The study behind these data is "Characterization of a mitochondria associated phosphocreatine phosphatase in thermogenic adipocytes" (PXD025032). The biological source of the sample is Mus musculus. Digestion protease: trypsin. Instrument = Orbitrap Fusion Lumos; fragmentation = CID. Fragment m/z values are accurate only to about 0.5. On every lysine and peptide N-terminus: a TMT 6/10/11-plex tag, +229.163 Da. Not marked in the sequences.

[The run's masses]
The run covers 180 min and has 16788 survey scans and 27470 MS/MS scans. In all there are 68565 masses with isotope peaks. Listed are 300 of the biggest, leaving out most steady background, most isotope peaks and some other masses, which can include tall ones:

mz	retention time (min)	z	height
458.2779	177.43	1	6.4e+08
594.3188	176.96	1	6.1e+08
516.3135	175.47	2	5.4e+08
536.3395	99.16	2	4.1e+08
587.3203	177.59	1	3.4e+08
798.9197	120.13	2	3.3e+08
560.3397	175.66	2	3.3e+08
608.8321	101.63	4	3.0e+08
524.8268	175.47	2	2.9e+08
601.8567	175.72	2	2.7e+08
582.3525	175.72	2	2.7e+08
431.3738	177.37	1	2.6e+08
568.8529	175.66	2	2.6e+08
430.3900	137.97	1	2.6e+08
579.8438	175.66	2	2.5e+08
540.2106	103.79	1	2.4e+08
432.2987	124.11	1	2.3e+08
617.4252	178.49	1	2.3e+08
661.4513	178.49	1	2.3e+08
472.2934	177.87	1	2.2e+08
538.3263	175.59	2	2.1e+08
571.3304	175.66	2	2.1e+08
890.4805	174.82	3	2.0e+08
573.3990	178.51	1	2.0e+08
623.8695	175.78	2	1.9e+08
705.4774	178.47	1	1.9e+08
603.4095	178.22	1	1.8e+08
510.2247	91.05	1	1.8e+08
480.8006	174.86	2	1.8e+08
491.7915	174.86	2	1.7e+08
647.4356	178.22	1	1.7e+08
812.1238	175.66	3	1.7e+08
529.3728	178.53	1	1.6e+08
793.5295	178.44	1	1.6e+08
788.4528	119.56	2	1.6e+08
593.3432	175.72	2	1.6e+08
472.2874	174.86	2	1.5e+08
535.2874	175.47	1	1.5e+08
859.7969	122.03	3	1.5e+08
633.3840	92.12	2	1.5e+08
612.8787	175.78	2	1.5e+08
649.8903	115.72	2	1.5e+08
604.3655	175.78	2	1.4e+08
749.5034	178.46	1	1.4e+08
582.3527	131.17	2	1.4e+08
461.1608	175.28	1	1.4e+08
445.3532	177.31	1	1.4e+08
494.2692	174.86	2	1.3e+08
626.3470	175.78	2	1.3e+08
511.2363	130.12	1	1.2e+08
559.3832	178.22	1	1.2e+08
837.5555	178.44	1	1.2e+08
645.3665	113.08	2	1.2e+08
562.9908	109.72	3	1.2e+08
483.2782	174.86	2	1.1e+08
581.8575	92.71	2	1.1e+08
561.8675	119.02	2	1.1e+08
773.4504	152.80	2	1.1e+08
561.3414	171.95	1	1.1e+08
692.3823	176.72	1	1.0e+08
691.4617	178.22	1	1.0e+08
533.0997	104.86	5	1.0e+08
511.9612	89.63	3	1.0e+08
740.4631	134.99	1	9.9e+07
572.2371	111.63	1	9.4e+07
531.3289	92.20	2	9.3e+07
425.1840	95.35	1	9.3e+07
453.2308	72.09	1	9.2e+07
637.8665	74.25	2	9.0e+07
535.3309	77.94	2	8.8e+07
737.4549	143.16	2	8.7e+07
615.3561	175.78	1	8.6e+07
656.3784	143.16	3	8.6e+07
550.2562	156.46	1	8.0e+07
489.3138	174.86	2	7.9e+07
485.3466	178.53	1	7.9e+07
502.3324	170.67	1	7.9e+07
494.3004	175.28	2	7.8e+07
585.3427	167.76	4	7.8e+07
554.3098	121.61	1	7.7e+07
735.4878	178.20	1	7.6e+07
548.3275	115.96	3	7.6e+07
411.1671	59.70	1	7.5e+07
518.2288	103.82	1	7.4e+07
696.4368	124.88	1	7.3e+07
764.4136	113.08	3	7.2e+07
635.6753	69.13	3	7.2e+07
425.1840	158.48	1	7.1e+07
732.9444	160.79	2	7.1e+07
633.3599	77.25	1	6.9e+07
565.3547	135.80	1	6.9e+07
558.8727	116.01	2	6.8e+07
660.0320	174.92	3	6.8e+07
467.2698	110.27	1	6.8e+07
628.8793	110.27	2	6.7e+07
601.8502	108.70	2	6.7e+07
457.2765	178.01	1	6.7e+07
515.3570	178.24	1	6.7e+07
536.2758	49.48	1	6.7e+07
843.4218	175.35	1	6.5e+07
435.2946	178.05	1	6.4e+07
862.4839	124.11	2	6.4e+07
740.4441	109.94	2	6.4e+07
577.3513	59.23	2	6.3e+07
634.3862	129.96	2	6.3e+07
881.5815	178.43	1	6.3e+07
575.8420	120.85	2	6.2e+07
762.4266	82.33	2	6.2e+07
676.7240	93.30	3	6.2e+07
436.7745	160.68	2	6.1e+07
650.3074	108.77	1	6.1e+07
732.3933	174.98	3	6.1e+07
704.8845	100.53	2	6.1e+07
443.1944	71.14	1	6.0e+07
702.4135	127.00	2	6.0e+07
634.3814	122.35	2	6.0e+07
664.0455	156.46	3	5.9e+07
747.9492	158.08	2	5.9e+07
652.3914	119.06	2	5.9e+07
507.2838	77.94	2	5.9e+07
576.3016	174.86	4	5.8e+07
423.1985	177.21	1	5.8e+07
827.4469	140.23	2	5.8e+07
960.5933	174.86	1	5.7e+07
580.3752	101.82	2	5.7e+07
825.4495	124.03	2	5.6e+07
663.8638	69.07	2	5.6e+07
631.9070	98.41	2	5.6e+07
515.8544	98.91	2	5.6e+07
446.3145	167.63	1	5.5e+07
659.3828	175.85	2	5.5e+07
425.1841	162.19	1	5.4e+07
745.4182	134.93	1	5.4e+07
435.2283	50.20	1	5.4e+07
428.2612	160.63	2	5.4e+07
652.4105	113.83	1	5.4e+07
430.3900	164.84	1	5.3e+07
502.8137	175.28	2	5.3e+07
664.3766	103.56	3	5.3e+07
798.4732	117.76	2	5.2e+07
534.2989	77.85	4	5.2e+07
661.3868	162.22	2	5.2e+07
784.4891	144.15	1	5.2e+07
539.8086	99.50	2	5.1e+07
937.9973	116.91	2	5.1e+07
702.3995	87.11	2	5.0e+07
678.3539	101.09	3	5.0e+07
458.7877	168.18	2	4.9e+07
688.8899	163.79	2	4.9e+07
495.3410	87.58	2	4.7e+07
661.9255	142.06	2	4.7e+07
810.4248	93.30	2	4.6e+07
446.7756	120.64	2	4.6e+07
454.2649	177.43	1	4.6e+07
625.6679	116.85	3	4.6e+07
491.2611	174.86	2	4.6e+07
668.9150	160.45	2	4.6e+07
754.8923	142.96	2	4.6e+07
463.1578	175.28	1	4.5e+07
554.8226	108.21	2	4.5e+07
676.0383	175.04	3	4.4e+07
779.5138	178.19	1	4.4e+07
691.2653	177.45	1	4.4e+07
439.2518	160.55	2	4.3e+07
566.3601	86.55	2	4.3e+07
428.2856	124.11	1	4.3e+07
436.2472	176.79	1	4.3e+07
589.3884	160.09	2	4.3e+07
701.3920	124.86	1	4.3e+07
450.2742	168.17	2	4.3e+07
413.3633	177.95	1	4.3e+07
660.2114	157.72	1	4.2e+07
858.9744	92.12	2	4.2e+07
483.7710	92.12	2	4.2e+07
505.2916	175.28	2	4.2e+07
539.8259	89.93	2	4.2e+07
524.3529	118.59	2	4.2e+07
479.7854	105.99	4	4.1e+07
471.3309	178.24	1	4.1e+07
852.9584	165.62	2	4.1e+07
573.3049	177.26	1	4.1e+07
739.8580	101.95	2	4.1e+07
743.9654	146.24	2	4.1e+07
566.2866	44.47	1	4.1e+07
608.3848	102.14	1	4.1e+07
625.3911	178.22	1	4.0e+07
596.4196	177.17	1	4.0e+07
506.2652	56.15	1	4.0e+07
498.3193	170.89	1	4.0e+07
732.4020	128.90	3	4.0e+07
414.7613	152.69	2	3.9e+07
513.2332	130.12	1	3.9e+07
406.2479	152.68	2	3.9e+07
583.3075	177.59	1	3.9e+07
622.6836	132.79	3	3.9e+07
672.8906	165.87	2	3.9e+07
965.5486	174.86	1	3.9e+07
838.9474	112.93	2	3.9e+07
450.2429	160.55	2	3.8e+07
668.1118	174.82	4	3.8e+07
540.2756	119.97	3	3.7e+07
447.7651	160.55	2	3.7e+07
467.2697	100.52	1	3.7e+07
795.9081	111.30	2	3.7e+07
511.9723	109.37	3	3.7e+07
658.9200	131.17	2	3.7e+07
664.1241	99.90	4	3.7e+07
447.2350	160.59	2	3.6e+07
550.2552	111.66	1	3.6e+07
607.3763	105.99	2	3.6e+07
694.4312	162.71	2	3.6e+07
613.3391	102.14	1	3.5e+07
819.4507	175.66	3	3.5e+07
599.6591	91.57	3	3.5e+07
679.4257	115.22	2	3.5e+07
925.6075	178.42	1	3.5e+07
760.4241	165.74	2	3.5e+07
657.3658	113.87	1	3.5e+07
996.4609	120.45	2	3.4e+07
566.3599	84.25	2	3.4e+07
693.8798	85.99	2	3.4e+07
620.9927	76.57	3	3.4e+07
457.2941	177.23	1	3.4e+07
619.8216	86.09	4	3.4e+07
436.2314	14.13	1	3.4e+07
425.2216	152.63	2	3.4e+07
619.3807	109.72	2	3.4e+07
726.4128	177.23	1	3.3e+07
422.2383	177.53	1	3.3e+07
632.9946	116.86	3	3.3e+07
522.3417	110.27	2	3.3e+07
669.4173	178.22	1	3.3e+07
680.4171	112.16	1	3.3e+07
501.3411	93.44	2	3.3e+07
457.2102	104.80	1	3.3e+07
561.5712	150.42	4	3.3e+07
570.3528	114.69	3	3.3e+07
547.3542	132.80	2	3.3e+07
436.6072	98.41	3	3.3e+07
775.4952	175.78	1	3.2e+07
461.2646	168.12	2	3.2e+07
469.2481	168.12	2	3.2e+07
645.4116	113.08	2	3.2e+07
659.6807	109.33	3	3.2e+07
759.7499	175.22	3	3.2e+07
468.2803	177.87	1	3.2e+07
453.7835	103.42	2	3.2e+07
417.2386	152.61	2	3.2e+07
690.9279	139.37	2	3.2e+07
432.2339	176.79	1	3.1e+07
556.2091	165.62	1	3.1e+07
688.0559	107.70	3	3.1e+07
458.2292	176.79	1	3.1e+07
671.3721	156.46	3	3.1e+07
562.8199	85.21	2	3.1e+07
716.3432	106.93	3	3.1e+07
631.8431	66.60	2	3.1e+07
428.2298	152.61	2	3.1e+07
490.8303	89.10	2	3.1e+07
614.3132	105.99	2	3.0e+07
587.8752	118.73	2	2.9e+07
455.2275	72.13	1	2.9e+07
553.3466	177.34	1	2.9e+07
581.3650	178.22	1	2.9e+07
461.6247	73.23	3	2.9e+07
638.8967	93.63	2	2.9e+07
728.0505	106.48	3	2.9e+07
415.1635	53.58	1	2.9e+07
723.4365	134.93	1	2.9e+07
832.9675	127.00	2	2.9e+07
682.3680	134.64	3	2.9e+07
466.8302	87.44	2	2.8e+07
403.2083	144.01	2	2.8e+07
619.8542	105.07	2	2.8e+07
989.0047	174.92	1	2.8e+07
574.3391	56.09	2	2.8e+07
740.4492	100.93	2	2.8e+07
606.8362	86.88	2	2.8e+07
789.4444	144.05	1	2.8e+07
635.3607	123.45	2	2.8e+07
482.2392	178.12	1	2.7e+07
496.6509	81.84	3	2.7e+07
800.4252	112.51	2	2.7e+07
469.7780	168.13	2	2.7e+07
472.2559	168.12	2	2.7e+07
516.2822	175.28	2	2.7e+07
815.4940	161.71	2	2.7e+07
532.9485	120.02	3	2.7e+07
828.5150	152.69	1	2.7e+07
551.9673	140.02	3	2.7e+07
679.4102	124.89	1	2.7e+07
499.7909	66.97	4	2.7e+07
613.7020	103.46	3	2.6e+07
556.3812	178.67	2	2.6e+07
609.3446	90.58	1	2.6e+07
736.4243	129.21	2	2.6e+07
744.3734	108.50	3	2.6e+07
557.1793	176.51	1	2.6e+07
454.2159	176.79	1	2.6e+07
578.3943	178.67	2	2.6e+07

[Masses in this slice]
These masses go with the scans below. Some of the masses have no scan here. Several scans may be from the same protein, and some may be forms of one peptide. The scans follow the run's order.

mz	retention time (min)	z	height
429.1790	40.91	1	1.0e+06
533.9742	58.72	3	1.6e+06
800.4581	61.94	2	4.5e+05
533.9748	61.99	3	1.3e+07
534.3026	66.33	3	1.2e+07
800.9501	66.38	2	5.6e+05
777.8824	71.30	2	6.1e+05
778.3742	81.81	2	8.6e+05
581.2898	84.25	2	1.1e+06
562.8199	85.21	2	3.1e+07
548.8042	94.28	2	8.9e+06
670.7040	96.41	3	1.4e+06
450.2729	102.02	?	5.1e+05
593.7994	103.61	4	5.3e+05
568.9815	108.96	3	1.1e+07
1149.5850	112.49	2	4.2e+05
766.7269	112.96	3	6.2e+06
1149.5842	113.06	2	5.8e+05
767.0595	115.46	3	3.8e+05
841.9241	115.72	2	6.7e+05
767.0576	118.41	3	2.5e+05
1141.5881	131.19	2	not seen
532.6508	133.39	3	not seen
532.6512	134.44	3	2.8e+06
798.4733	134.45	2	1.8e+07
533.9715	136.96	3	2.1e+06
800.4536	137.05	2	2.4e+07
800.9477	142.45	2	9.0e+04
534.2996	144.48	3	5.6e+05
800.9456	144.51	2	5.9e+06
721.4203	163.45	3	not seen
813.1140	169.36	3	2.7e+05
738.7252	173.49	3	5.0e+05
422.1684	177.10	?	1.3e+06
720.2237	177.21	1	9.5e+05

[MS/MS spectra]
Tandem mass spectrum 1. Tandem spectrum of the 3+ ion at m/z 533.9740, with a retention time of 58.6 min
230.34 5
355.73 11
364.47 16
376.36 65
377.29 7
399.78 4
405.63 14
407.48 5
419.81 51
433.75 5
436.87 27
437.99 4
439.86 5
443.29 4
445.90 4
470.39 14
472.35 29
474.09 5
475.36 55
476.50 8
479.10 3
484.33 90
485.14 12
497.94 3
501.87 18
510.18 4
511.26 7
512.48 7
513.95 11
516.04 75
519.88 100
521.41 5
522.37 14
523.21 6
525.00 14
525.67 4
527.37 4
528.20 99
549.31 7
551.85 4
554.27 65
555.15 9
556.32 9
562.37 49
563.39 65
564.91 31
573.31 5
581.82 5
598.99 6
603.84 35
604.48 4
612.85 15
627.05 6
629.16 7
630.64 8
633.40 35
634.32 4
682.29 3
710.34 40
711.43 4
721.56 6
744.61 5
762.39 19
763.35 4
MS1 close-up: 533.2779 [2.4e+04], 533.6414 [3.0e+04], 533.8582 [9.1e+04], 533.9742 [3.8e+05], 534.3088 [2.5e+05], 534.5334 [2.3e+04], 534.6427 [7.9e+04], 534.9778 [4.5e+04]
Matched peaks:
376.36: y1 +K
475.36: y2 +V
562.37: y3 +S
633.40: y4 +A
762.39: y5 +E
445.90: y6^2+ +Q
564.91: y8^2+ +TH
472.35: b2 +LE
573.31: b3 +T
710.34: b4 +H
355.73: b4^2+
419.81: b5^2+ +Q
484.33: b6^2+ +E
519.88: b7^2+ +A
563.39: b8^2+ +S
612.85: b9^2+ +V
436.87: y6-H2O^2+
528.20: prec-H2O^3+
377.29: y1 isotope
476.50: y2 isotope
634.32: y4 isotope
711.43: b4 isotope
763.35: y5 isotope
Ranked matches:
1. LETHQEASVK: secure
From: Hexokinase-4 (Gck, P52792)

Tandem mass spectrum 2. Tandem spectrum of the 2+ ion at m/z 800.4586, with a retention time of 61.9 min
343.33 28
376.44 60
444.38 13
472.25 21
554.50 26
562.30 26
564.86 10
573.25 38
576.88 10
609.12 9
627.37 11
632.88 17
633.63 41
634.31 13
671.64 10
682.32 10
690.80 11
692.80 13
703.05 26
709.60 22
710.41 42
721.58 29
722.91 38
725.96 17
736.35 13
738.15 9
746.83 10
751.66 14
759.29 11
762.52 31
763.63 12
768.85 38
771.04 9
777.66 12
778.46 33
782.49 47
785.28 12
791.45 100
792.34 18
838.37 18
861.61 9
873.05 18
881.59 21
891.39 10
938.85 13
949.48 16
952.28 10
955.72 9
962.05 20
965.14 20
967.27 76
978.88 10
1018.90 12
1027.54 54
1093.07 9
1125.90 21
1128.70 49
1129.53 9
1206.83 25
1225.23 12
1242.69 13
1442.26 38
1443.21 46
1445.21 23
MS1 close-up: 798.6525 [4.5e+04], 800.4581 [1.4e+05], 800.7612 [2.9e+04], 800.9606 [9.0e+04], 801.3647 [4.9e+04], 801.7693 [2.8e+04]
The same neutral mass as scan 1, at another charge, but 3 min later. Recurring here: that scan's b2, b3, b4, y1, y3, y4, y5 and y8^2+.
Matched peaks:
376.44: y1 +K
562.30: y3 +SV
633.63: y4 +A
762.52: y5 +E
1027.54: y7 +HQ
1128.70: y8 +T
564.86: y8^2+
343.33: b1 +L
472.25: b2 +E
573.25: b3 +T
710.41: b4 +H
838.37: b5 +Q
967.27: b6 +E
949.48: b6-H2O
444.38: a2
682.32: a4
791.45: prec-H2O^2+
763.63: y5 isotope
1129.53: y8 isotope
Ranked matches:
1. LETHQEASVK: secure
From: Hexokinase-4 (Gck, P52792)

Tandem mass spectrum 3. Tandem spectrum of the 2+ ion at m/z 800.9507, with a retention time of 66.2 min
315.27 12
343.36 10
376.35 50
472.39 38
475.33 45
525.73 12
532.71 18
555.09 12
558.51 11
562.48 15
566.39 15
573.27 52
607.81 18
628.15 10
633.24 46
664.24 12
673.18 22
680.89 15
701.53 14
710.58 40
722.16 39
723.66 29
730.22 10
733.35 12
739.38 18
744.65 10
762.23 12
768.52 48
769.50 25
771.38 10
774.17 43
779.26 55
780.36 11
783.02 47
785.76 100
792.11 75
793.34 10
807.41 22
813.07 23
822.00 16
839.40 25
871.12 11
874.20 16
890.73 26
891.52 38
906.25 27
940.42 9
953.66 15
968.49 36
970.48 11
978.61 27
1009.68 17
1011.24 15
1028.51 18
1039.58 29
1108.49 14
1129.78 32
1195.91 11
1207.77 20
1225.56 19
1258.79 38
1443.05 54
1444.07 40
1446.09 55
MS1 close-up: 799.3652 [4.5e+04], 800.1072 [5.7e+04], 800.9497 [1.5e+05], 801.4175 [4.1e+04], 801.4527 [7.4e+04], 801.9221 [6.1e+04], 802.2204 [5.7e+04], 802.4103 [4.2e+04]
Relative to scan 2, this peptide measures about 0.98 Da heavier. Recurring here: scan 2's b1, b2, b3, b4, y1, y3 and y4.
Matched peaks:
376.35: y1 +K
475.33: y2 +V
562.48: y3 +S
633.24: y4 +A
891.52: y6 +Q[+0.9840]E
1028.51: y7 +H
1129.78: y8 +T
1258.79: y9 +E
343.36: b1 +L
472.39: b2 +E
573.27: b3 +T
710.58: b4 +H
839.40: b5 +Q[+0.9840]
968.49: b6 +E
1039.58: b7 +A
1225.56: b9 +SV
1108.49: b8-H2O
1207.77: b9-H2O
315.27: a1
792.11: prec-H2O^2+
Ranked matches:
1. LETHQ[+0.9840]EASVK: secure
From: Hexokinase-4 (Gck, P52792)

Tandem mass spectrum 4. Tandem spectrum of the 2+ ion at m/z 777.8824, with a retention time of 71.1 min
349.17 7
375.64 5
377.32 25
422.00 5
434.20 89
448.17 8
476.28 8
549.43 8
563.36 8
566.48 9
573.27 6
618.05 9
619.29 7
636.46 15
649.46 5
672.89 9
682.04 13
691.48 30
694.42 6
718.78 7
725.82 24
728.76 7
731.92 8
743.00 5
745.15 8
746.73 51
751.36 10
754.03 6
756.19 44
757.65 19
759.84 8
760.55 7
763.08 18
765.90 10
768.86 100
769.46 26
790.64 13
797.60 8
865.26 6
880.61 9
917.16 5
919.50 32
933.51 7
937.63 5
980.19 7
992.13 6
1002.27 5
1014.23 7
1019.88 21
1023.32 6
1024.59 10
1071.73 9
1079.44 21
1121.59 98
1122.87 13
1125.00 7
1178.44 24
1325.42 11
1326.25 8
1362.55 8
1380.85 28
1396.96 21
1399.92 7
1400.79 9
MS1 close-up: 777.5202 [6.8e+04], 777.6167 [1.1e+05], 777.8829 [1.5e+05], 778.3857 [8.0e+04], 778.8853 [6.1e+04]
Matched peaks:
434.20: y4
549.43: y5 +D
636.46: y6 +S
1079.44: y10
1178.44: y11 +V
377.32: b1 +F
476.28: b2 +V
563.36: b3 +S
691.48: b4 +Q
790.64: b5 +V
919.50: b6 +E
1121.59: b8 +SD
1380.85: b11 +SGD
1362.55: b11-H2O
349.17: a1
448.17: a2
768.86: prec-H2O^2+
Ranked matches:
1. FVSQVESDSGDR: secure
From: Hexokinase-4 (Gck, P52792)

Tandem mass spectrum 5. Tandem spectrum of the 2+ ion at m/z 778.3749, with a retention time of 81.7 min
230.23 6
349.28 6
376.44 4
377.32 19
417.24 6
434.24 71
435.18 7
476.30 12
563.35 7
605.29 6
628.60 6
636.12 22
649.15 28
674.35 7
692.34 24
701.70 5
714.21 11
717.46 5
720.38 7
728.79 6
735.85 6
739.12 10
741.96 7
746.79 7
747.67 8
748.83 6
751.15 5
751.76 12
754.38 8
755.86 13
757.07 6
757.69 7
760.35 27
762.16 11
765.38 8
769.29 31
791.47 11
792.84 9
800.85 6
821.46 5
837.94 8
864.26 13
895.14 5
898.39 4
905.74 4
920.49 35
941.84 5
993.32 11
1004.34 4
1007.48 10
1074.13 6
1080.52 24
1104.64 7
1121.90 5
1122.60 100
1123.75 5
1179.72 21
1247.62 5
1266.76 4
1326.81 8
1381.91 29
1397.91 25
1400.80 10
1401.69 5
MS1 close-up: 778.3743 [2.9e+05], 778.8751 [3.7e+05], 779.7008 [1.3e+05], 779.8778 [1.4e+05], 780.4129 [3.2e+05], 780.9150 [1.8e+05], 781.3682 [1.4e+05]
Compared with scan 4, this peptide measures about 0.99 Da heavier. Shared peaks include that scan's b1, b2, b3, y4 and y6.
Matched peaks:
434.24: y4
636.12: y6 +SD
765.38: y7 +E
864.26: y8 +V
993.32: y9 +Q[+0.9840]
1080.52: y10 +S
1179.72: y11 +V
377.32: b1 +F
476.30: b2 +V
563.35: b3 +S
692.34: b4 +Q[+0.9840]
791.47: b5 +V
920.49: b6 +E
1007.48: b7 +S
1122.60: b8 +D
1266.76: b10 +SG
417.24: y4-NH3
674.35: b4-H2O
1104.64: b8-H2O
349.28: a1
769.29: prec-H2O^2+
435.18: y4 isotope
1123.75: b8 isotope
Ranked matches:
1. FVSQ[+0.9840]VESDSGDR: secure
From: Hexokinase-4 (Gck, P52792)

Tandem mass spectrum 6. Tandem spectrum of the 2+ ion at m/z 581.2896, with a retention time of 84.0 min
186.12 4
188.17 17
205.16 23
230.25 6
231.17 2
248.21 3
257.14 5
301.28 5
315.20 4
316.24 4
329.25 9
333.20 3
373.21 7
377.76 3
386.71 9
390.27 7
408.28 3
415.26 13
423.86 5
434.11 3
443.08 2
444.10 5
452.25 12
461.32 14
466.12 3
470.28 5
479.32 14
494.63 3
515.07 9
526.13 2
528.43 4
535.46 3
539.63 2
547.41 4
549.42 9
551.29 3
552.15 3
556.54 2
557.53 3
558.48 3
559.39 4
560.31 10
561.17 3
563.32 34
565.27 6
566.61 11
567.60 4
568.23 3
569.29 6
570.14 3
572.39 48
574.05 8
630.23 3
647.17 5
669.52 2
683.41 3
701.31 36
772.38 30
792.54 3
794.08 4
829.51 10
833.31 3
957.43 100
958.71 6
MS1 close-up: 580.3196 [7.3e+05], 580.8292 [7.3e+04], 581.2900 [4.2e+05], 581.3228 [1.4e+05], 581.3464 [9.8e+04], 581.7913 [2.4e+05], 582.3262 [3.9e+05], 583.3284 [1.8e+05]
Matched peaks:
205.16: y1 +W
333.20: y2 +Q
390.27: y3 +G
461.32: y4 +A
833.31: y8
329.25: b1 +V
701.31: b5
772.38: b6 +A
829.51: b7 +G
957.43: b8 +Q
188.17: y1-NH3
315.20: y2-H2O
316.24: y2-NH3
373.21: y3-NH3
683.41: b5-H2O
301.28: a1
Ranked matches:
1. VGEGEAGQW: secure
From: Hexokinase-4 (Gck, P52792)

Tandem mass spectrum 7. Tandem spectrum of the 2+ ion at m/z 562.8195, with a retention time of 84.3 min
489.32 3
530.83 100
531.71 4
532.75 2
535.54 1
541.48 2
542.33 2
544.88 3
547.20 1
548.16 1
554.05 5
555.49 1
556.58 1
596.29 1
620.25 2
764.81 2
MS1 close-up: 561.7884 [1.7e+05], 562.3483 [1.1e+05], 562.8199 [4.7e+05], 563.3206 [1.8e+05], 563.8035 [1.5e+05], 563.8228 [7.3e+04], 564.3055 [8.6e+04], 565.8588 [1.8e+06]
Matched peaks:
554.05: prec-H2O^2+
Ranked matches:
1. M[+15.9949]LPTYVR: uncertain
From: Hexokinase-4 (Gck, P52792) (or a close relative), if the peptide is right

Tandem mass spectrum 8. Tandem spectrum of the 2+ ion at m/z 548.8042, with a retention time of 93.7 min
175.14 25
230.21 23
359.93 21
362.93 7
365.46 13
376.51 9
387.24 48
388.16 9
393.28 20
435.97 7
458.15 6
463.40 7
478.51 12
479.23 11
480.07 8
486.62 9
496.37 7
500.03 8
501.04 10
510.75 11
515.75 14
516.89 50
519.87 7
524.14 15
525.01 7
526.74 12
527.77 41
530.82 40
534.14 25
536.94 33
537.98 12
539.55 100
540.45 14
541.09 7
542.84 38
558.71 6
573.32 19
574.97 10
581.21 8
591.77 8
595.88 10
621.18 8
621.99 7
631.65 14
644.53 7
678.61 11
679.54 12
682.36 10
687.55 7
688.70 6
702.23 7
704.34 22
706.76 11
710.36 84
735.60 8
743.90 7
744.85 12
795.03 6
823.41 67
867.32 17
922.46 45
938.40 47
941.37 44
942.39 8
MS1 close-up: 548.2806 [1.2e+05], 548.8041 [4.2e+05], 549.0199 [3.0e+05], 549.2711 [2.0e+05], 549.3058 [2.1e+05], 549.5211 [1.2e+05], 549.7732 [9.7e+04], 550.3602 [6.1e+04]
Matched peaks:
175.14: y1 +R
387.24: y3 +LV
573.32: y5 +GE
704.34: y6 +M
393.28: b1 +Y
524.14: b2 +M
581.21: b3 +G
710.36: b4 +E
823.41: b5 +L
922.46: b6 +V
496.37: a2
682.36: a4
539.55: prec-H2O^2+
388.16: y3 isotope
Ranked matches:
1. YMGELVR: probable
From: Hexokinase-4 (Gck, P52792) (or a close relative)

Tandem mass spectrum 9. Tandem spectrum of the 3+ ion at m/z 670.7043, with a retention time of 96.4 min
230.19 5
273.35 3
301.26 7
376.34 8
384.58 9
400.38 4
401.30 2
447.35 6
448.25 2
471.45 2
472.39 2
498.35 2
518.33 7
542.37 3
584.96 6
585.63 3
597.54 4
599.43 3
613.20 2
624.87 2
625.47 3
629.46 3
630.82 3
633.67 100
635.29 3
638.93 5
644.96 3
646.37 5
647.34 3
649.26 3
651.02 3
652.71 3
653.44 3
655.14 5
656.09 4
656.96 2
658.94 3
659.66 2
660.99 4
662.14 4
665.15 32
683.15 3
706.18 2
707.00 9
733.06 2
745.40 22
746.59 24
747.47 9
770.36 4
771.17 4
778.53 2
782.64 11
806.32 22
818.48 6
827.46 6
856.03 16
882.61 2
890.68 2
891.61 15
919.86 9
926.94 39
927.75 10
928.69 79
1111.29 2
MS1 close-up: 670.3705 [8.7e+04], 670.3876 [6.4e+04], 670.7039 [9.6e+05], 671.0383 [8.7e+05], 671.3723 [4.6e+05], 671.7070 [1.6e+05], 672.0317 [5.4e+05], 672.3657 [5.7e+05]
Matched peaks:
376.34: y1 +K
447.35: y2 +A
518.33: y3 +A
646.37: y4 +Q
745.40: y5 +V
806.32: y14^2+
301.26: b1 +A
400.38: b2 +V
471.45: b3 +A
599.43: b4 +Q
633.67: b11^2+
746.59: b13^2+ +VQ
782.64: b14^2+ +A
665.15: prec-H2O^3+
448.25: y2 isotope
647.34: y4 isotope
Ranked matches:
1. AVAQGNLSSADVQAAK, carrying a sodium ion in place of a proton (+21.982 Da) at an undetermined site: probable
From: Cytochrome b-c1 complex subunit 2, mitochondrial (Uqcrc2, Q9DB77)

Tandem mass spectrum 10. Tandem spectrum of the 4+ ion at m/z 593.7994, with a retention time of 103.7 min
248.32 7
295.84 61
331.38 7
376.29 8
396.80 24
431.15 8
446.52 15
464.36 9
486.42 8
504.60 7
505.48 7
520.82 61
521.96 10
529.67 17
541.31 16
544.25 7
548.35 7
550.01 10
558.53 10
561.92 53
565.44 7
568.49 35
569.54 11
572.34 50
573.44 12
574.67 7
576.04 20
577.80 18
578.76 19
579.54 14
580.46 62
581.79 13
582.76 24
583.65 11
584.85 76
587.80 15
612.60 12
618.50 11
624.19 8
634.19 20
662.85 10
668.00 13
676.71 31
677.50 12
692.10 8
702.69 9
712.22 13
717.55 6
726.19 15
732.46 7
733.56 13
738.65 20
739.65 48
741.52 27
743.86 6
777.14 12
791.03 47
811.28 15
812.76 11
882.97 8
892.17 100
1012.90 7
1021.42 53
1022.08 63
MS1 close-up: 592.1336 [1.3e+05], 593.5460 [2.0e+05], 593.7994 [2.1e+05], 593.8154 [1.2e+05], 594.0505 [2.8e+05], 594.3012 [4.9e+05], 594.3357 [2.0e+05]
Matched peaks:
331.38: y2 +RR
295.84: y5^2+ +SGD
396.80: y7^2+ +SD
618.50: y11^2+
741.52: y13^2+ +FV
580.46: y15^3+ +TR
634.19: b4
676.71: b10^2+
791.03: b12^2+ +VE
892.17: b14^2+ +SD
1021.42: b17^2+ +SGD
732.46: y13-H2O^2+
882.97: b14-H2O^2+
446.52: b6^2+ or y3
668.00: y12^2+ or b10-H2O^2+
Ranked matches:
1. GAFETRFVSQVESDSGDRR: secure
From: Hexokinase-4 (Gck, P52792)

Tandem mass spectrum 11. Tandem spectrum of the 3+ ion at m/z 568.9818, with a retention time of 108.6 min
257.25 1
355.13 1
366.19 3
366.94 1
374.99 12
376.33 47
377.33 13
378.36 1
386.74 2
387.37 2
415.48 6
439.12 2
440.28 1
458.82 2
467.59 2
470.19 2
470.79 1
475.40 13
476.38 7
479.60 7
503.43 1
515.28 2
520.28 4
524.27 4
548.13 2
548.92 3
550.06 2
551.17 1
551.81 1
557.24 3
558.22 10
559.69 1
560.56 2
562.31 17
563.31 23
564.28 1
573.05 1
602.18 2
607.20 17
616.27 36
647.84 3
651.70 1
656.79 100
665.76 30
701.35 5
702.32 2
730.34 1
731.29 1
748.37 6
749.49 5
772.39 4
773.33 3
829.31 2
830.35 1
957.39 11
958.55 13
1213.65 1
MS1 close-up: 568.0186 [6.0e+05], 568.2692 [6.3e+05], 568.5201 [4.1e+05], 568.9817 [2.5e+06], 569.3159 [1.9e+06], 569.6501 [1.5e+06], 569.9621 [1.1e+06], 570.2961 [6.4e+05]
Relative to scan 6, the neutral mass is about 543.36 Da heavier. The peaks in common include scan 6's b5, b6 and b8. Moved by the same mass: that scan's y1 to 748.37 (y4 here).
Matched peaks:
376.33: y1 +K
475.40: y2 +V
562.31: y3 +S
748.37: y4 +W
374.99: y4^2+
467.59: y6^2+ +GQ
701.35: b5
772.39: b6 +A
386.74: b6^2+
415.48: b7^2+ +G
957.39: b8 +Q
616.27: b10^2+ +WS
665.76: b11^2+ +V
558.22: y8-H2O^2+
656.79: b11-H2O^2+
607.20: b10-H2O^2+ or b10-NH3^2+
377.33: y1 isotope
702.32: b5 isotope
Ranked matches:
1. VGEGEAGQWSVK: secure
From: Hexokinase-4 (Gck, P52792)

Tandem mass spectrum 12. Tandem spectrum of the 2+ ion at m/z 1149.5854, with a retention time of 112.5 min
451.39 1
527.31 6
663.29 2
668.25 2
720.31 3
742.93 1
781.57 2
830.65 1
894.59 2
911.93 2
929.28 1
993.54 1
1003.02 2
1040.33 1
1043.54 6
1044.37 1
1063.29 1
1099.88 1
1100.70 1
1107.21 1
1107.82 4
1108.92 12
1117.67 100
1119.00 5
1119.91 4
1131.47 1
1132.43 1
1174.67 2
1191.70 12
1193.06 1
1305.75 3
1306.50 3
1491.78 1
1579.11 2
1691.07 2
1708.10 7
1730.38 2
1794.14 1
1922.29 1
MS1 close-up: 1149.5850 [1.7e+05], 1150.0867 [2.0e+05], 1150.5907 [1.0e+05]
Matched peaks:
668.25: y3 +YEK
781.57: y4 +L
1191.70: y8
1305.75: y9 +N
1579.11: y12 +SSV
1708.10: y13 +E
720.31: b4
1107.82: b8
Ranked matches:
1. M[+15.9949]VDESSVNPGQQLYEK: secure
From: Hexokinase-4 (Gck, P52792)

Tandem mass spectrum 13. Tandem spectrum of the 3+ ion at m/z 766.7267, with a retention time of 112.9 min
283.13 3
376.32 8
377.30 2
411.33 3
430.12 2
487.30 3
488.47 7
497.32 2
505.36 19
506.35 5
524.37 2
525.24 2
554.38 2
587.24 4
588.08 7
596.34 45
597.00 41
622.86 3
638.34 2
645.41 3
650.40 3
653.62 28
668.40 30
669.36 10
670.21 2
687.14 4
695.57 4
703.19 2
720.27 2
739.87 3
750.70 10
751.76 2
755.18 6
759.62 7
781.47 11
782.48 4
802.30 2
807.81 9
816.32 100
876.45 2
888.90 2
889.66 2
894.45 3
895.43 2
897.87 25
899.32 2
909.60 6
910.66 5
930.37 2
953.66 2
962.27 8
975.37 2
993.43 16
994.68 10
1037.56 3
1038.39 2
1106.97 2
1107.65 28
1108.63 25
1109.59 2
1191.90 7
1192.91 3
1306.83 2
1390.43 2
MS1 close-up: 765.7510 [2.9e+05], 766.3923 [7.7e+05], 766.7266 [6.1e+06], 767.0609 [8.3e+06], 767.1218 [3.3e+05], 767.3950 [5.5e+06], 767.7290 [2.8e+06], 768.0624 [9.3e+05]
The same neutral mass as scan 12, at another charge and at about the same time. Shared peaks include scan 12's b4, b8, y3 and y4.
Matched peaks:
376.32: y1 +K
505.36: y2 +E
668.40: y3 +Y
781.47: y4 +L
909.60: y5 +Q
1037.56: y6 +Q
596.34: y8^2+ +PG
653.62: y9^2+ +N
377.30: b1 +M[+15.9949]
720.27: b4 +VDE
894.45: b6 +SS
993.43: b7 +V
1107.65: b8 +N
695.57: b11^2+ +PGQ
759.62: b12^2+ +Q
816.32: b13^2+ +L
897.87: b14^2+ +Y
962.27: b15^2+ +E
487.30: y2-H2O
650.40: y3-H2O
876.45: b6-H2O
750.70: b12-H2O^2+
506.35: y2 isotope
669.36: y3 isotope
782.48: y4 isotope
895.43: b6 isotope
1038.39: y6 isotope
1108.63: b8 isotope
Ranked matches:
1. M[+15.9949]VDESSVNPGQQLYEK: secure
From: Hexokinase-4 (Gck, P52792)

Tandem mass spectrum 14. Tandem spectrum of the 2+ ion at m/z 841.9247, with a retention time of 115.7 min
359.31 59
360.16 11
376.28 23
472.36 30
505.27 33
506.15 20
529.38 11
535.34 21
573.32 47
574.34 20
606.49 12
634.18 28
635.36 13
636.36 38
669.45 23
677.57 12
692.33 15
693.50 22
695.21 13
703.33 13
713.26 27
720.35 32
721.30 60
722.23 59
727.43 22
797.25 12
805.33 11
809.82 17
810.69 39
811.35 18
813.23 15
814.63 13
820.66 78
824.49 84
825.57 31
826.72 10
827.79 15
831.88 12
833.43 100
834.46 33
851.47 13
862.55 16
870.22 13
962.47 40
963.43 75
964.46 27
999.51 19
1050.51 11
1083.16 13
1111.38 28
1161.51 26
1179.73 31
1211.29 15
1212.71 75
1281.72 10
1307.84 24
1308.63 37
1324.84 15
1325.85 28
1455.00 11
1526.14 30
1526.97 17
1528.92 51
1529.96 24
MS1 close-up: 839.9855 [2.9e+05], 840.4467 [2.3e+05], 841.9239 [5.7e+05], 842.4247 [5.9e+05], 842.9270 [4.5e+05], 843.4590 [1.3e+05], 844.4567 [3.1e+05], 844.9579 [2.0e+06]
Matched peaks:
376.28: y4
505.27: y5 +E
634.18: y6 +E
721.30: y7 +S
963.43: y9 +IE
606.49: y11^2+ +TF
359.31: b1 +E
472.36: b2 +I
573.32: b3 +T
720.35: b4 +F
962.47: b6 +IE
692.33: a4
703.33: y7-H2O or b4-NH3
360.16: b1 isotope
574.34: b3 isotope
635.36: y6 isotope
964.46: y9 isotope
Ranked matches:
1. EITFIESEEGSGR: secure
From: Hexokinase-4 (Gck, P52792)

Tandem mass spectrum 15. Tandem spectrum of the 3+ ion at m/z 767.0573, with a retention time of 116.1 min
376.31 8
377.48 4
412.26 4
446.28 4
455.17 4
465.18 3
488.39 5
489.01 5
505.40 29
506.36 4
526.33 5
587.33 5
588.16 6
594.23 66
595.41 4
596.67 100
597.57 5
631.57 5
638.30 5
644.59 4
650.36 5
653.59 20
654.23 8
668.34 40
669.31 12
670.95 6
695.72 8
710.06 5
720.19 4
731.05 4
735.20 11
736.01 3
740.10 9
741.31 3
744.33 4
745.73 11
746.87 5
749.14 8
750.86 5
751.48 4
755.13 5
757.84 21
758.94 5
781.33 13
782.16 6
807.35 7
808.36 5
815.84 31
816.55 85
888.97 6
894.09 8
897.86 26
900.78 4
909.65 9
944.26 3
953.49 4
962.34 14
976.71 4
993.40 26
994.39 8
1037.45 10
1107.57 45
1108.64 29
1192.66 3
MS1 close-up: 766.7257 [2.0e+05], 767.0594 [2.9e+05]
Compared with scan 13, the neutral mass is about 0.99 Da heavier. Shared peaks include that scan's b13^2+, b14^2+, y1, y2, y3, y4, y5 and y8^2+.
Matched peaks:
376.31: y1 +K
505.40: y2 +E
668.34: y3 +Y
781.33: y4 +L
909.65: y5 +Q
1192.66: y8 +PGQ[+0.9840]
596.67: y8^2+
654.23: y9^2+ +N
720.19: b4
807.35: b5 +S
993.40: b7 +SV
1107.57: b8 +N
816.55: b13^2+
897.86: b14^2+ +Y
650.36: y3-H2O
962.34: y15^2+ or b15^2+
506.36: y2 isotope
669.31: y3 isotope
782.16: y4 isotope
994.39: b7 isotope
1108.64: b8 isotope
Ranked matches:
1. M[+15.9949]VDESSVNPGQ[+0.9840]QLYEK: uncertain
2. M[+15.9949]VDESSVN[+0.9840]PGQQLYEK: outside chance
3. M[+15.9949]VDESSVNPGQQLYEK with an M+1 precursor: outside chance
From: Hexokinase-4 (Gck, P52792)

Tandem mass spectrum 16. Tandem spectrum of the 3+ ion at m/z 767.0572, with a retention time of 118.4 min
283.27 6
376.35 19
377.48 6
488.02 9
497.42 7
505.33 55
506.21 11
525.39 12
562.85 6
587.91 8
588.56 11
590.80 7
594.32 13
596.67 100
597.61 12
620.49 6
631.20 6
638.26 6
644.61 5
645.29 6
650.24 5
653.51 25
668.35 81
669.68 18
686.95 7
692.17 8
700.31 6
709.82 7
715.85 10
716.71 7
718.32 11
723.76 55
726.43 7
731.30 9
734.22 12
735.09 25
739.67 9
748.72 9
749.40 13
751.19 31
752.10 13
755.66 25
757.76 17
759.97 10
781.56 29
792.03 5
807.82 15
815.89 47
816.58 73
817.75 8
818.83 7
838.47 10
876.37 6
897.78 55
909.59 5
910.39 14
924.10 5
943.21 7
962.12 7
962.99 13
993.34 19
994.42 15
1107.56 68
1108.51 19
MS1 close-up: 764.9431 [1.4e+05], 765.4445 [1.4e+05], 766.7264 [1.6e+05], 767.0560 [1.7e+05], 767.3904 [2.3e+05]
Matched peaks:
376.35: y1 +K
505.33: y2 +E
668.35: y3 +Y
781.56: y4 +L
910.39: y5 +Q[+0.9840]
596.67: y8^2+ +PGQ
962.12: y15^2+
993.34: b7
1107.56: b8 +N
759.97: b12^2+
816.58: b13^2+ +L
897.78: b14^2+ +Y
587.91: y8-H2O^2+
876.37: b6-H2O
751.19: b12-H2O^2+
377.48: y1 isotope
506.21: y2 isotope
994.42: b7 isotope
1108.51: b8 isotope
Ranked matches:
1. M[+15.9949]VDESSVNPGQQ[+0.9840]LYEK: uncertain
2. M[+15.9949]VDESSVNPGQQLYEK with an M+1 precursor: outside chance
3. M[+15.9949]VDESSVNPGQ[+0.9840]QLYEK: outside chance
4. M[+15.9949]VDESSVN[+0.9840]PGQQLYEK: outside chance
From: Hexokinase-4 (Gck, P52792)

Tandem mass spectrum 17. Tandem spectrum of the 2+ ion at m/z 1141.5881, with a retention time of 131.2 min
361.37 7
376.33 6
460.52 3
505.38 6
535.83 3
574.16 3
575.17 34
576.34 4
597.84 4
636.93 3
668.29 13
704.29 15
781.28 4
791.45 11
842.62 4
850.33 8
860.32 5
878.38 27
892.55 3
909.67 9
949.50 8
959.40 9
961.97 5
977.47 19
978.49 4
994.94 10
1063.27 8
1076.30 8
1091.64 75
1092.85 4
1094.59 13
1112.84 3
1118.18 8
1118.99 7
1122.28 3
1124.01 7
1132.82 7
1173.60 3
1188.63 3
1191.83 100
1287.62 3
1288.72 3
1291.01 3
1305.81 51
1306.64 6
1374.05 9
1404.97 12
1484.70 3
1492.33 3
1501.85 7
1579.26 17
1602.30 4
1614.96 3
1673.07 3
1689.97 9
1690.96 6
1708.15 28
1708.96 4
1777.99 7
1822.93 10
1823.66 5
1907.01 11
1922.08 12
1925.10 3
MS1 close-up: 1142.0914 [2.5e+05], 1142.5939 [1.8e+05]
Compared with scan 12, the neutral mass is about 15.99 Da lighter. Recurring here: scan 12's y3, y8, y9 and y13. Moved by the same mass: scan 12's b4 to 704.29, b8 to 1091.64.
Matched peaks:
376.33: y1 +K
505.38: y2 +E
668.29: y3 +Y
909.67: y5 +QL
1094.59: y7 +GQ
1191.83: y8 +P
1305.81: y9 +N
1404.97: y10 +V
1708.15: y13 +ESS
1822.93: y14 +D
1922.08: y15 +V
361.37: b1 +M
460.52: b2 +V
575.17: b3 +D
704.29: b4 +E
791.45: b5 +S
878.38: b6 +S
977.47: b7 +V
1091.64: b8 +N
1188.63: b9 +P
1374.05: b11 +GQ
1501.85: b12 +Q
1614.96: b13 +L
1777.99: b14 +Y
1907.01: b15 +E
892.55: y5-NH3
1689.97: y13-H2O
860.32: b6-H2O
959.40: b7-H2O
1484.70: b12-NH3
850.33: a6
949.50: a7
1132.82: prec-H2O^2+
576.34: b3 isotope
978.49: b7 isotope
1306.64: y9 isotope
1708.96: y13 isotope
Ranked matches:
1. MVDESSVNPGQQLYEK: secure
From: Hexokinase-4 (Gck, P52792)

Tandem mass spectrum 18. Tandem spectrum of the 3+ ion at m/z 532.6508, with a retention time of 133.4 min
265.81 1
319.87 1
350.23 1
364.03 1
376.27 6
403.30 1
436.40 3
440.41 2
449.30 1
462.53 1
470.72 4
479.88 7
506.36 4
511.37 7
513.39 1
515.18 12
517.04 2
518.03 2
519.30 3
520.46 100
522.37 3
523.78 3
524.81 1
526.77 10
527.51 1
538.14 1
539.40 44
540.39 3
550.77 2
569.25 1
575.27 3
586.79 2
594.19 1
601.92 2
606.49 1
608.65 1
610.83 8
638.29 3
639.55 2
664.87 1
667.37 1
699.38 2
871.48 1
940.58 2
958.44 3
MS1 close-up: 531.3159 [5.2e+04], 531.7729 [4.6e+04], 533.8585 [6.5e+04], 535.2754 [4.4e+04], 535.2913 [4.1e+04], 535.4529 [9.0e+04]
Matched peaks:
376.27: y1 +K
539.40: y2 +Y
638.29: y3 +V
699.38: b5
871.48: b7 +DG
436.40: b7^2+
958.44: b8 +S
479.88: b8^2+
610.83: b10^2+ +VY
470.72: b8-H2O^2+
520.46: b9-H2O^2+
515.18: a3
526.77: prec-H2O^3+
540.39: y2 isotope
Ranked matches:
1. ITVGVDGSVYK: secure
From: Hexokinase-4 (Gck, P52792)

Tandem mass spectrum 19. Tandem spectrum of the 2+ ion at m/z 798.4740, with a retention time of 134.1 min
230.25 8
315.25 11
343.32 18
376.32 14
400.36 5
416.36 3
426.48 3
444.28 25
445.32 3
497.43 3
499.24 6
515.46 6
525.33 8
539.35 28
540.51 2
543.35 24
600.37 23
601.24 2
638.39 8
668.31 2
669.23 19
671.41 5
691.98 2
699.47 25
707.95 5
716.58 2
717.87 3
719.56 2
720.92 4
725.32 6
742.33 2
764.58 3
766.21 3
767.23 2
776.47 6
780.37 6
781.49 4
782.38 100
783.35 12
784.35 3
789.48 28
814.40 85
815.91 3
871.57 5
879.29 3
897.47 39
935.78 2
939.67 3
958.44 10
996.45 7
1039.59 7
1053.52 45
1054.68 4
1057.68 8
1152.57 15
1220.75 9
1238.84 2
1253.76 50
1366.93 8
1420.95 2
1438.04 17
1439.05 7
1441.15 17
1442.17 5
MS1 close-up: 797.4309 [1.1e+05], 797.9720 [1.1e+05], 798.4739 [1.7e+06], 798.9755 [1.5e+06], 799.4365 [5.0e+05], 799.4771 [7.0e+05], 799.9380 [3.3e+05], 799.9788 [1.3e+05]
Same neutral mass as scan 18, in a different charge state. Shared peaks include that scan's b5, b7, b8, y1, y2 and y3.
Matched peaks:
376.32: y1 +K
539.35: y2 +Y
638.39: y3 +V
725.32: y4 +S
782.38: y5 +G
897.47: y6 +D
996.45: y7 +V
1053.52: y8 +G
1152.57: y9 +V
1253.76: y10 +T
343.32: b1 +I
444.28: b2 +T
543.35: b3 +V
600.37: b4 +G
699.47: b5 +V
814.40: b6 +D
871.57: b7 +G
958.44: b8 +S
1057.68: b9 +V
1220.75: b10 +Y
764.58: y5-H2O
525.33: b3-H2O
1039.59: b9-H2O
315.25: a1
416.36: a2
515.46: a3
671.41: a5
789.48: prec-H2O^2+
445.32: b2 isotope
540.51: y2 isotope
601.24: b4 isotope
783.35: y5 isotope
1054.68: y8 isotope
Ranked matches:
1. ITVGVDGSVYK: secure
From: Hexokinase-4 (Gck, P52792)

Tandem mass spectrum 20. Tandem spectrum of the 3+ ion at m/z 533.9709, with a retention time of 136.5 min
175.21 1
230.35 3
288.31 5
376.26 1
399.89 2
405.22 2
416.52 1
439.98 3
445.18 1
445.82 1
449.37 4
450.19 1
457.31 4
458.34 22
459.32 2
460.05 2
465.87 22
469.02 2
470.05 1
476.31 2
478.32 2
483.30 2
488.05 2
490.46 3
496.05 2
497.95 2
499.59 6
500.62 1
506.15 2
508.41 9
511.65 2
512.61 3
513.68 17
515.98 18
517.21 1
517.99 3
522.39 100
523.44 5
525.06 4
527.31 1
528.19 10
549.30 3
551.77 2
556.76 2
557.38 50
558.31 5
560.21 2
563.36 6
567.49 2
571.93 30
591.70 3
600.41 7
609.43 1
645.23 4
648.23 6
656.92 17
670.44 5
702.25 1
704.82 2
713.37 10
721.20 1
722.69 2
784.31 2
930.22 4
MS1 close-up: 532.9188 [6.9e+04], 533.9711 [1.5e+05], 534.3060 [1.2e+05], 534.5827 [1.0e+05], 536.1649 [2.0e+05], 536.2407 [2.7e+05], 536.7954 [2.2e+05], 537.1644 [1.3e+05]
Matched peaks:
288.31: y2 +LR
458.34: y4 +GL
557.38: y5 +V
670.44: y6 +I
478.32: y9^2+ +GNN
515.98: b4
645.23: b5 +E
465.87: b8^2+ +GNN
522.39: b9^2+ +I
571.93: b10^2+ +V
600.41: b11^2+ +G
656.92: b12^2+ +L
713.37: b13^2+ +L
513.68: b9-H2O^2+ or b9-NH3^2+
528.19: prec-H2O^3+
459.32: y4 isotope
558.31: y5 isotope
Ranked matches:
1. ASGAEGNNIVGLLR: secure
From: Hexokinase-4 (Gck, P52792)

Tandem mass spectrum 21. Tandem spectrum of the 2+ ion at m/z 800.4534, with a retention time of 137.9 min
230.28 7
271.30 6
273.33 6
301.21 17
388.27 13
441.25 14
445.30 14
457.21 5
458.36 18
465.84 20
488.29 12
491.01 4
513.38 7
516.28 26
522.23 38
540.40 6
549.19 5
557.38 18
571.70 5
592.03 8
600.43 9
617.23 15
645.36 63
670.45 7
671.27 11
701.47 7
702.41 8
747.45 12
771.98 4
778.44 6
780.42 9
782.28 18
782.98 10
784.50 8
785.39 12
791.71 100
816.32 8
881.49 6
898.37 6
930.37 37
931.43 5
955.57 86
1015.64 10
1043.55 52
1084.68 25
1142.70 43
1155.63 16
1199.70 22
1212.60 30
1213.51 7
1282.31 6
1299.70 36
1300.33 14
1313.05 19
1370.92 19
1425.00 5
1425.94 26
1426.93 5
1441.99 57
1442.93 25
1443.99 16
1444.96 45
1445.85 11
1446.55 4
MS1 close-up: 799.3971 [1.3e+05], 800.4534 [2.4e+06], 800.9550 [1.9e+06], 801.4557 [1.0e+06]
Same neutral mass as scan 20, in a different charge state. Shared peaks include that scan's b4, b5, y4, y5 and y6.
Matched peaks:
458.36: y4
557.38: y5 +V
670.45: y6 +I
784.50: y7 +N
955.57: y9 +GN
1084.68: y10 +E
1155.63: y11 +A
1212.60: y12 +G
1299.70: y13 +S
301.21: b1 +A
388.27: b2 +S
445.30: b3 +G
516.28: b4 +A
645.36: b5 +E
702.41: b6 +G
816.32: b7 +N
930.37: b8 +N
1043.55: b9 +I
1142.70: b10 +V
1199.70: b11 +G
1425.94: b13 +LL
271.30: y2-NH3
441.25: y4-NH3
540.40: y5-NH3
881.49: y8-NH3
273.33: a1
488.29: a4
791.71: prec-H2O^2+
931.43: b8 isotope
1213.51: y12 isotope
1426.93: b13 isotope
Ranked matches:
1. ASGAEGNNIVGLLR: secure
From: Hexokinase-4 (Gck, P52792)

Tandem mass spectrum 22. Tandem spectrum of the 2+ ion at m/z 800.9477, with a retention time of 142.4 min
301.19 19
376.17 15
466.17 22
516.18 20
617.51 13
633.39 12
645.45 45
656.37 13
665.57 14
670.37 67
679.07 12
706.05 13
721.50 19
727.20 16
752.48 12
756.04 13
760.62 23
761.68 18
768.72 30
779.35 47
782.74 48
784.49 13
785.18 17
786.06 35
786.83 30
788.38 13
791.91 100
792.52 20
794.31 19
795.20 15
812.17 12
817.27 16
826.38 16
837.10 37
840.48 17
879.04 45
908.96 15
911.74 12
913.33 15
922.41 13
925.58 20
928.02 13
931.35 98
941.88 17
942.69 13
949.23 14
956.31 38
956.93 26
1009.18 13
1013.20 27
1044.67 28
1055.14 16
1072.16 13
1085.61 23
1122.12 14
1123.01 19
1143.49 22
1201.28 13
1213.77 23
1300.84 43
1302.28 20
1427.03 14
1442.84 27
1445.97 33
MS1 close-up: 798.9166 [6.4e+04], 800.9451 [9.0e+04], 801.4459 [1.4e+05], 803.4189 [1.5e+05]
Matched peaks:
670.37: y6
956.31: y9 +GNN[+0.9840]
1085.61: y10 +E
1213.77: y12 +GA
1300.84: y13 +S
301.19: b1 +A
516.18: b4 +SGA
645.45: b5 +E
931.35: b8 +GNN[+0.9840]
1044.67: b9 +I
1143.49: b10 +V
913.33: b8-H2O
617.51: a5
791.91: prec-H2O^2+
Ranked matches:
1. ASGAEGNN[+0.9840]IVGLLR: uncertain
2. ASGAEGN[+0.9840]NIVGLLR: uncertain
Positional isomers that this scan does not fully resolve.
From: Hexokinase-4 (Gck, P52792)

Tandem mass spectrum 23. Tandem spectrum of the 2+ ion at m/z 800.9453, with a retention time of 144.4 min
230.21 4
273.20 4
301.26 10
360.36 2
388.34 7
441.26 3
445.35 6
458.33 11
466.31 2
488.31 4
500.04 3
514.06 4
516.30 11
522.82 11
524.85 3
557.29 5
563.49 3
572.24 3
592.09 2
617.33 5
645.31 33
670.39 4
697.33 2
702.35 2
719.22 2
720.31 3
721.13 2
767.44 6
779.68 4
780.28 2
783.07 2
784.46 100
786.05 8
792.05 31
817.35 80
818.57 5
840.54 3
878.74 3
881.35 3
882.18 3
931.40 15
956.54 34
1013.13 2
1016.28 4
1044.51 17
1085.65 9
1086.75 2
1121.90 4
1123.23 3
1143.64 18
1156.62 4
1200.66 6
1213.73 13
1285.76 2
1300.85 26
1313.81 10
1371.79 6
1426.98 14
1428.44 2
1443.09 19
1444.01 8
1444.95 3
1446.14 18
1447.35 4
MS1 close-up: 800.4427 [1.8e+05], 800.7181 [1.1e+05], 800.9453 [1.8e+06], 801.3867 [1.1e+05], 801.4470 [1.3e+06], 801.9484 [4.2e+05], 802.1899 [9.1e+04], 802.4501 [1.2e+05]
Relative to scan 21, the neutral mass is about 0.98 Da heavier. Recurring here: scan 21's b3, b4, b5, b6, y4, y5, y6 and y7.
Matched peaks:
458.33: y4
557.29: y5 +V
670.39: y6 +I
784.46: y7 +N
956.54: y9 +GN[+0.9840]
1085.65: y10 +E
1156.62: y11 +A
1213.73: y12 +G
1300.85: y13 +S
301.26: b1 +A
388.34: b2 +S
445.35: b3 +G
516.30: b4 +A
645.31: b5 +E
702.35: b6 +G
817.35: b7 +N[+0.9840]
931.40: b8 +N
1044.51: b9 +I
1143.64: b10 +V
1200.66: b11 +G
1313.81: b12 +L
1426.98: b13 +L
441.26: y4-NH3
767.44: y7-NH3
273.20: a1
360.36: a2
488.31: a4
617.33: a5
1285.76: a12
792.05: prec-H2O^2+
1086.75: y10 isotope
Ranked matches:
1. ASGAEGN[+0.9840]NIVGLLR: secure
From: Hexokinase-4 (Gck, P52792)

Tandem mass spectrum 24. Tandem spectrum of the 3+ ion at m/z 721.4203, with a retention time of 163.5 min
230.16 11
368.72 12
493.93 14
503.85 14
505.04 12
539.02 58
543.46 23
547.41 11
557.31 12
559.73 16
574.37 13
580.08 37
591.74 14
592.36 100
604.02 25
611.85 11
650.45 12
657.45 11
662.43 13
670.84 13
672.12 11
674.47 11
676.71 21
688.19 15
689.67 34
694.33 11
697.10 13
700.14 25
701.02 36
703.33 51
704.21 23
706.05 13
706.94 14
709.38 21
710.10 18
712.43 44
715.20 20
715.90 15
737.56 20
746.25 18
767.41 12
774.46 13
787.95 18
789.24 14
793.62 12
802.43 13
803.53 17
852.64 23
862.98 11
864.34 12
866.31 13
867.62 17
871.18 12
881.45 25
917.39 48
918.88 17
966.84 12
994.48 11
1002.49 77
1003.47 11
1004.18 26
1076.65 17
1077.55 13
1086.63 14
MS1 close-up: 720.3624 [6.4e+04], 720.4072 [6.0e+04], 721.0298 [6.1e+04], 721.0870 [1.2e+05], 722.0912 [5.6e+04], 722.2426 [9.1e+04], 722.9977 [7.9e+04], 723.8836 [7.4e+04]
Matched peaks:
557.31: y5
650.45: y13^2+
503.85: b6^2+
604.02: b8^2+ +AE
689.67: b10^2+ +GN
852.64: b13^2+ +NIV
774.46: b3-NH3
737.56: b11-H2O^2+
715.20: prec-H2O^3+
Ranked matches:
1. GFKASGAEGNNIVGLLR with an M+1 precursor: probable
From: Hexokinase-4 (Gck, P52792)

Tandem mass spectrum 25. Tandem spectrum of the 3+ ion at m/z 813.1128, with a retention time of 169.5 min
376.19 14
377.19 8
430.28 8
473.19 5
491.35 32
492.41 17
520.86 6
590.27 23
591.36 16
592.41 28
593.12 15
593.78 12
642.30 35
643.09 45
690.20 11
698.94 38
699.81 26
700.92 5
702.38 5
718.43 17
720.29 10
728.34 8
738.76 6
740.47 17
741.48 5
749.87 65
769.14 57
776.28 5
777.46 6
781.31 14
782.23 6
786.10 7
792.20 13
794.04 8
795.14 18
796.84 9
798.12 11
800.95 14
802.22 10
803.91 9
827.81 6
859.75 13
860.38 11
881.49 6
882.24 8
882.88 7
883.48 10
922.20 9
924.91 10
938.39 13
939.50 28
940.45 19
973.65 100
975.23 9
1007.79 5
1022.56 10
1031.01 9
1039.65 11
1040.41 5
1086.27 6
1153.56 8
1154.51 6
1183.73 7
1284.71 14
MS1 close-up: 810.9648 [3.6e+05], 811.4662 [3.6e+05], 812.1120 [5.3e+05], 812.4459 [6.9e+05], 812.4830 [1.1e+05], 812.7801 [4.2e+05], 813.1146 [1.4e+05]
Matched peaks:
795.14: y7
698.94: y10^2+ +EDK
749.87: y11^2+ +T
827.81: y12^2+ +R
430.28: b2 +AE
643.09: b9^2+
777.46: y7-H2O
Ranked matches:
1. AEQLLRTEDKEGGFMVR: outside chance
From: Tyrosine-protein kinase Tec (Tec, P24604), if the peptide is right

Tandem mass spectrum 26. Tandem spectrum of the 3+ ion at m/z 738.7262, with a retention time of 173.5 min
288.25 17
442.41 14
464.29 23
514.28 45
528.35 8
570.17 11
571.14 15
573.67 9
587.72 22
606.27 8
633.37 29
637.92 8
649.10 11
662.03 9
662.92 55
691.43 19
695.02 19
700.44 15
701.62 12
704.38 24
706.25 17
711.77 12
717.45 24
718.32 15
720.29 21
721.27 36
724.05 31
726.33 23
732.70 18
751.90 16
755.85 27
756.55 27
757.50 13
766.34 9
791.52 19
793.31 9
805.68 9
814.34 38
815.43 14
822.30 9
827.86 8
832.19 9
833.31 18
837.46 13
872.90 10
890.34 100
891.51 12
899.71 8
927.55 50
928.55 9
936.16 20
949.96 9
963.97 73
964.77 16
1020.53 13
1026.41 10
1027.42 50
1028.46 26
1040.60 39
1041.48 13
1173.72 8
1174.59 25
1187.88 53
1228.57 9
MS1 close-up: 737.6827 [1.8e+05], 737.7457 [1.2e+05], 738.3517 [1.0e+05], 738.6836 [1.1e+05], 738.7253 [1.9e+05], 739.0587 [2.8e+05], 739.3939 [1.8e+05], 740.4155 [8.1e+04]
Matched peaks:
288.25: y2 +LR
633.37: y5 +SEQ[+0.9840]
704.38: y6 +A
833.31: y7 +E
890.34: y8 +G
1027.42: y9 +H
514.28: y9^2+
1174.59: y10 +F
587.72: y10^2+
822.30: y14^2+
442.41: b2 +LV
700.44: b4 +EE
814.34: b5 +N
927.55: b6 +L
1040.60: b7 +L
662.92: b9^2+ +FH
691.43: b10^2+ +G
755.85: b11^2+ +E
791.52: b12^2+ +A
899.71: b14^2+ +SE
963.97: b15^2+ +Q[+0.9840]
1020.53: b16^2+ +L
528.35: y4-H2O
732.70: prec-H2O^3+
891.51: y8 isotope
928.55: b6 isotope
1028.46: y9 isotope
1041.48: b7 isotope
Ranked matches:
1. LVEENLLFHGEASEQ[+0.9840]LR: secure
From: Hexokinase-4 (Gck, P52792)

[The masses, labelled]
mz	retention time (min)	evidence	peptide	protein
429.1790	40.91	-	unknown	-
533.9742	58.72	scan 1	LETHQEASVK	Gck
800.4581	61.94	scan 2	LETHQEASVK	Gck
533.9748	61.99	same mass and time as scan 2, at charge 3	LETHQEASVK	Gck
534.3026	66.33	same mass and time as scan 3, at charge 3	LETHQ[+0.9840]EASVK	Gck
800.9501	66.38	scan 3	LETHQ[+0.9840]EASVK	Gck
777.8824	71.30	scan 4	FVSQVESDSGDR	Gck
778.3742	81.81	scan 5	FVSQ[+0.9840]VESDSGDR	Gck
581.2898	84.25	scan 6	VGEGEAGQW	Gck
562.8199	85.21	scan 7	M[+15.9949]LPTYVR (uncertain)	Gck (or a close relative), if the peptide is right
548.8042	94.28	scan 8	YMGELVR	Gck (or a close relative)
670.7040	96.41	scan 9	AVAQGNLSSADVQAAK, carrying a sodium ion in place of a proton (+21.982 Da) at an undetermined site	Uqcrc2
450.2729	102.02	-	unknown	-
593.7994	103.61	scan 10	GAFETRFVSQVESDSGDRR	Gck
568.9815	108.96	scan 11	VGEGEAGQWSVK	Gck
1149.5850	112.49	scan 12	M[+15.9949]VDESSVNPGQQLYEK	Gck
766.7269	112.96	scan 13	M[+15.9949]VDESSVNPGQQLYEK	Gck
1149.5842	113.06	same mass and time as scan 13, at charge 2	M[+15.9949]VDESSVNPGQQLYEK	Gck
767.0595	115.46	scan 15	M[+15.9949]VDESSVNPGQ[+0.9840]QLYEK (modification uncertain)	Gck
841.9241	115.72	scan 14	EITFIESEEGSGR	Gck
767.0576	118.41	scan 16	M[+15.9949]VDESSVNPGQQ[+0.9840]LYEK (modification uncertain)	Gck
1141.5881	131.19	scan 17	MVDESSVNPGQQLYEK	Gck
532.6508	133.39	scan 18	ITVGVDGSVYK	Gck
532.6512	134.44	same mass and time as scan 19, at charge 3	ITVGVDGSVYK	Gck
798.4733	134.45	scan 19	ITVGVDGSVYK	Gck
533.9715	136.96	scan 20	ASGAEGNNIVGLLR	Gck
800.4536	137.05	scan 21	ASGAEGNNIVGLLR	Gck
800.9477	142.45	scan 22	ASGAEGNN[+0.9840]IVGLLR (site uncertain)	Gck
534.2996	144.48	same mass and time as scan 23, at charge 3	ASGAEGN[+0.9840]NIVGLLR	Gck
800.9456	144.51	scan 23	ASGAEGN[+0.9840]NIVGLLR	Gck
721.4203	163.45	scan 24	GFKASGAEGNNIVGLLR with an M+1 precursor	Gck
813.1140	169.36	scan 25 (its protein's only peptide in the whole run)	AEQLLRTEDKEGGFMVR (only a guess)	Tec, if the peptide is right (rests on one peptide)
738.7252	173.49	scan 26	LVEENLLFHGEASEQ[+0.9840]LR	Gck
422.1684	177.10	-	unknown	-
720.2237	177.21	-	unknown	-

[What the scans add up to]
- Scans 1, 2, 3, 4, 5, 6, 8, 10, 11, 12, 13, 14, 15, 16, 17, 18, 19, 20, 21, 22, 23, 24 and 26: 12 peptides of Hexokinase-4 (Gck, P52792). These scans cover residues 47-56, 91-102, 170-186, 276-291, 297-303, 309-325, 328-346, 404-414 and 435-447 of its 465 residues. 1 of the peptides could also come from a close relative. Scan 7 may belong here too.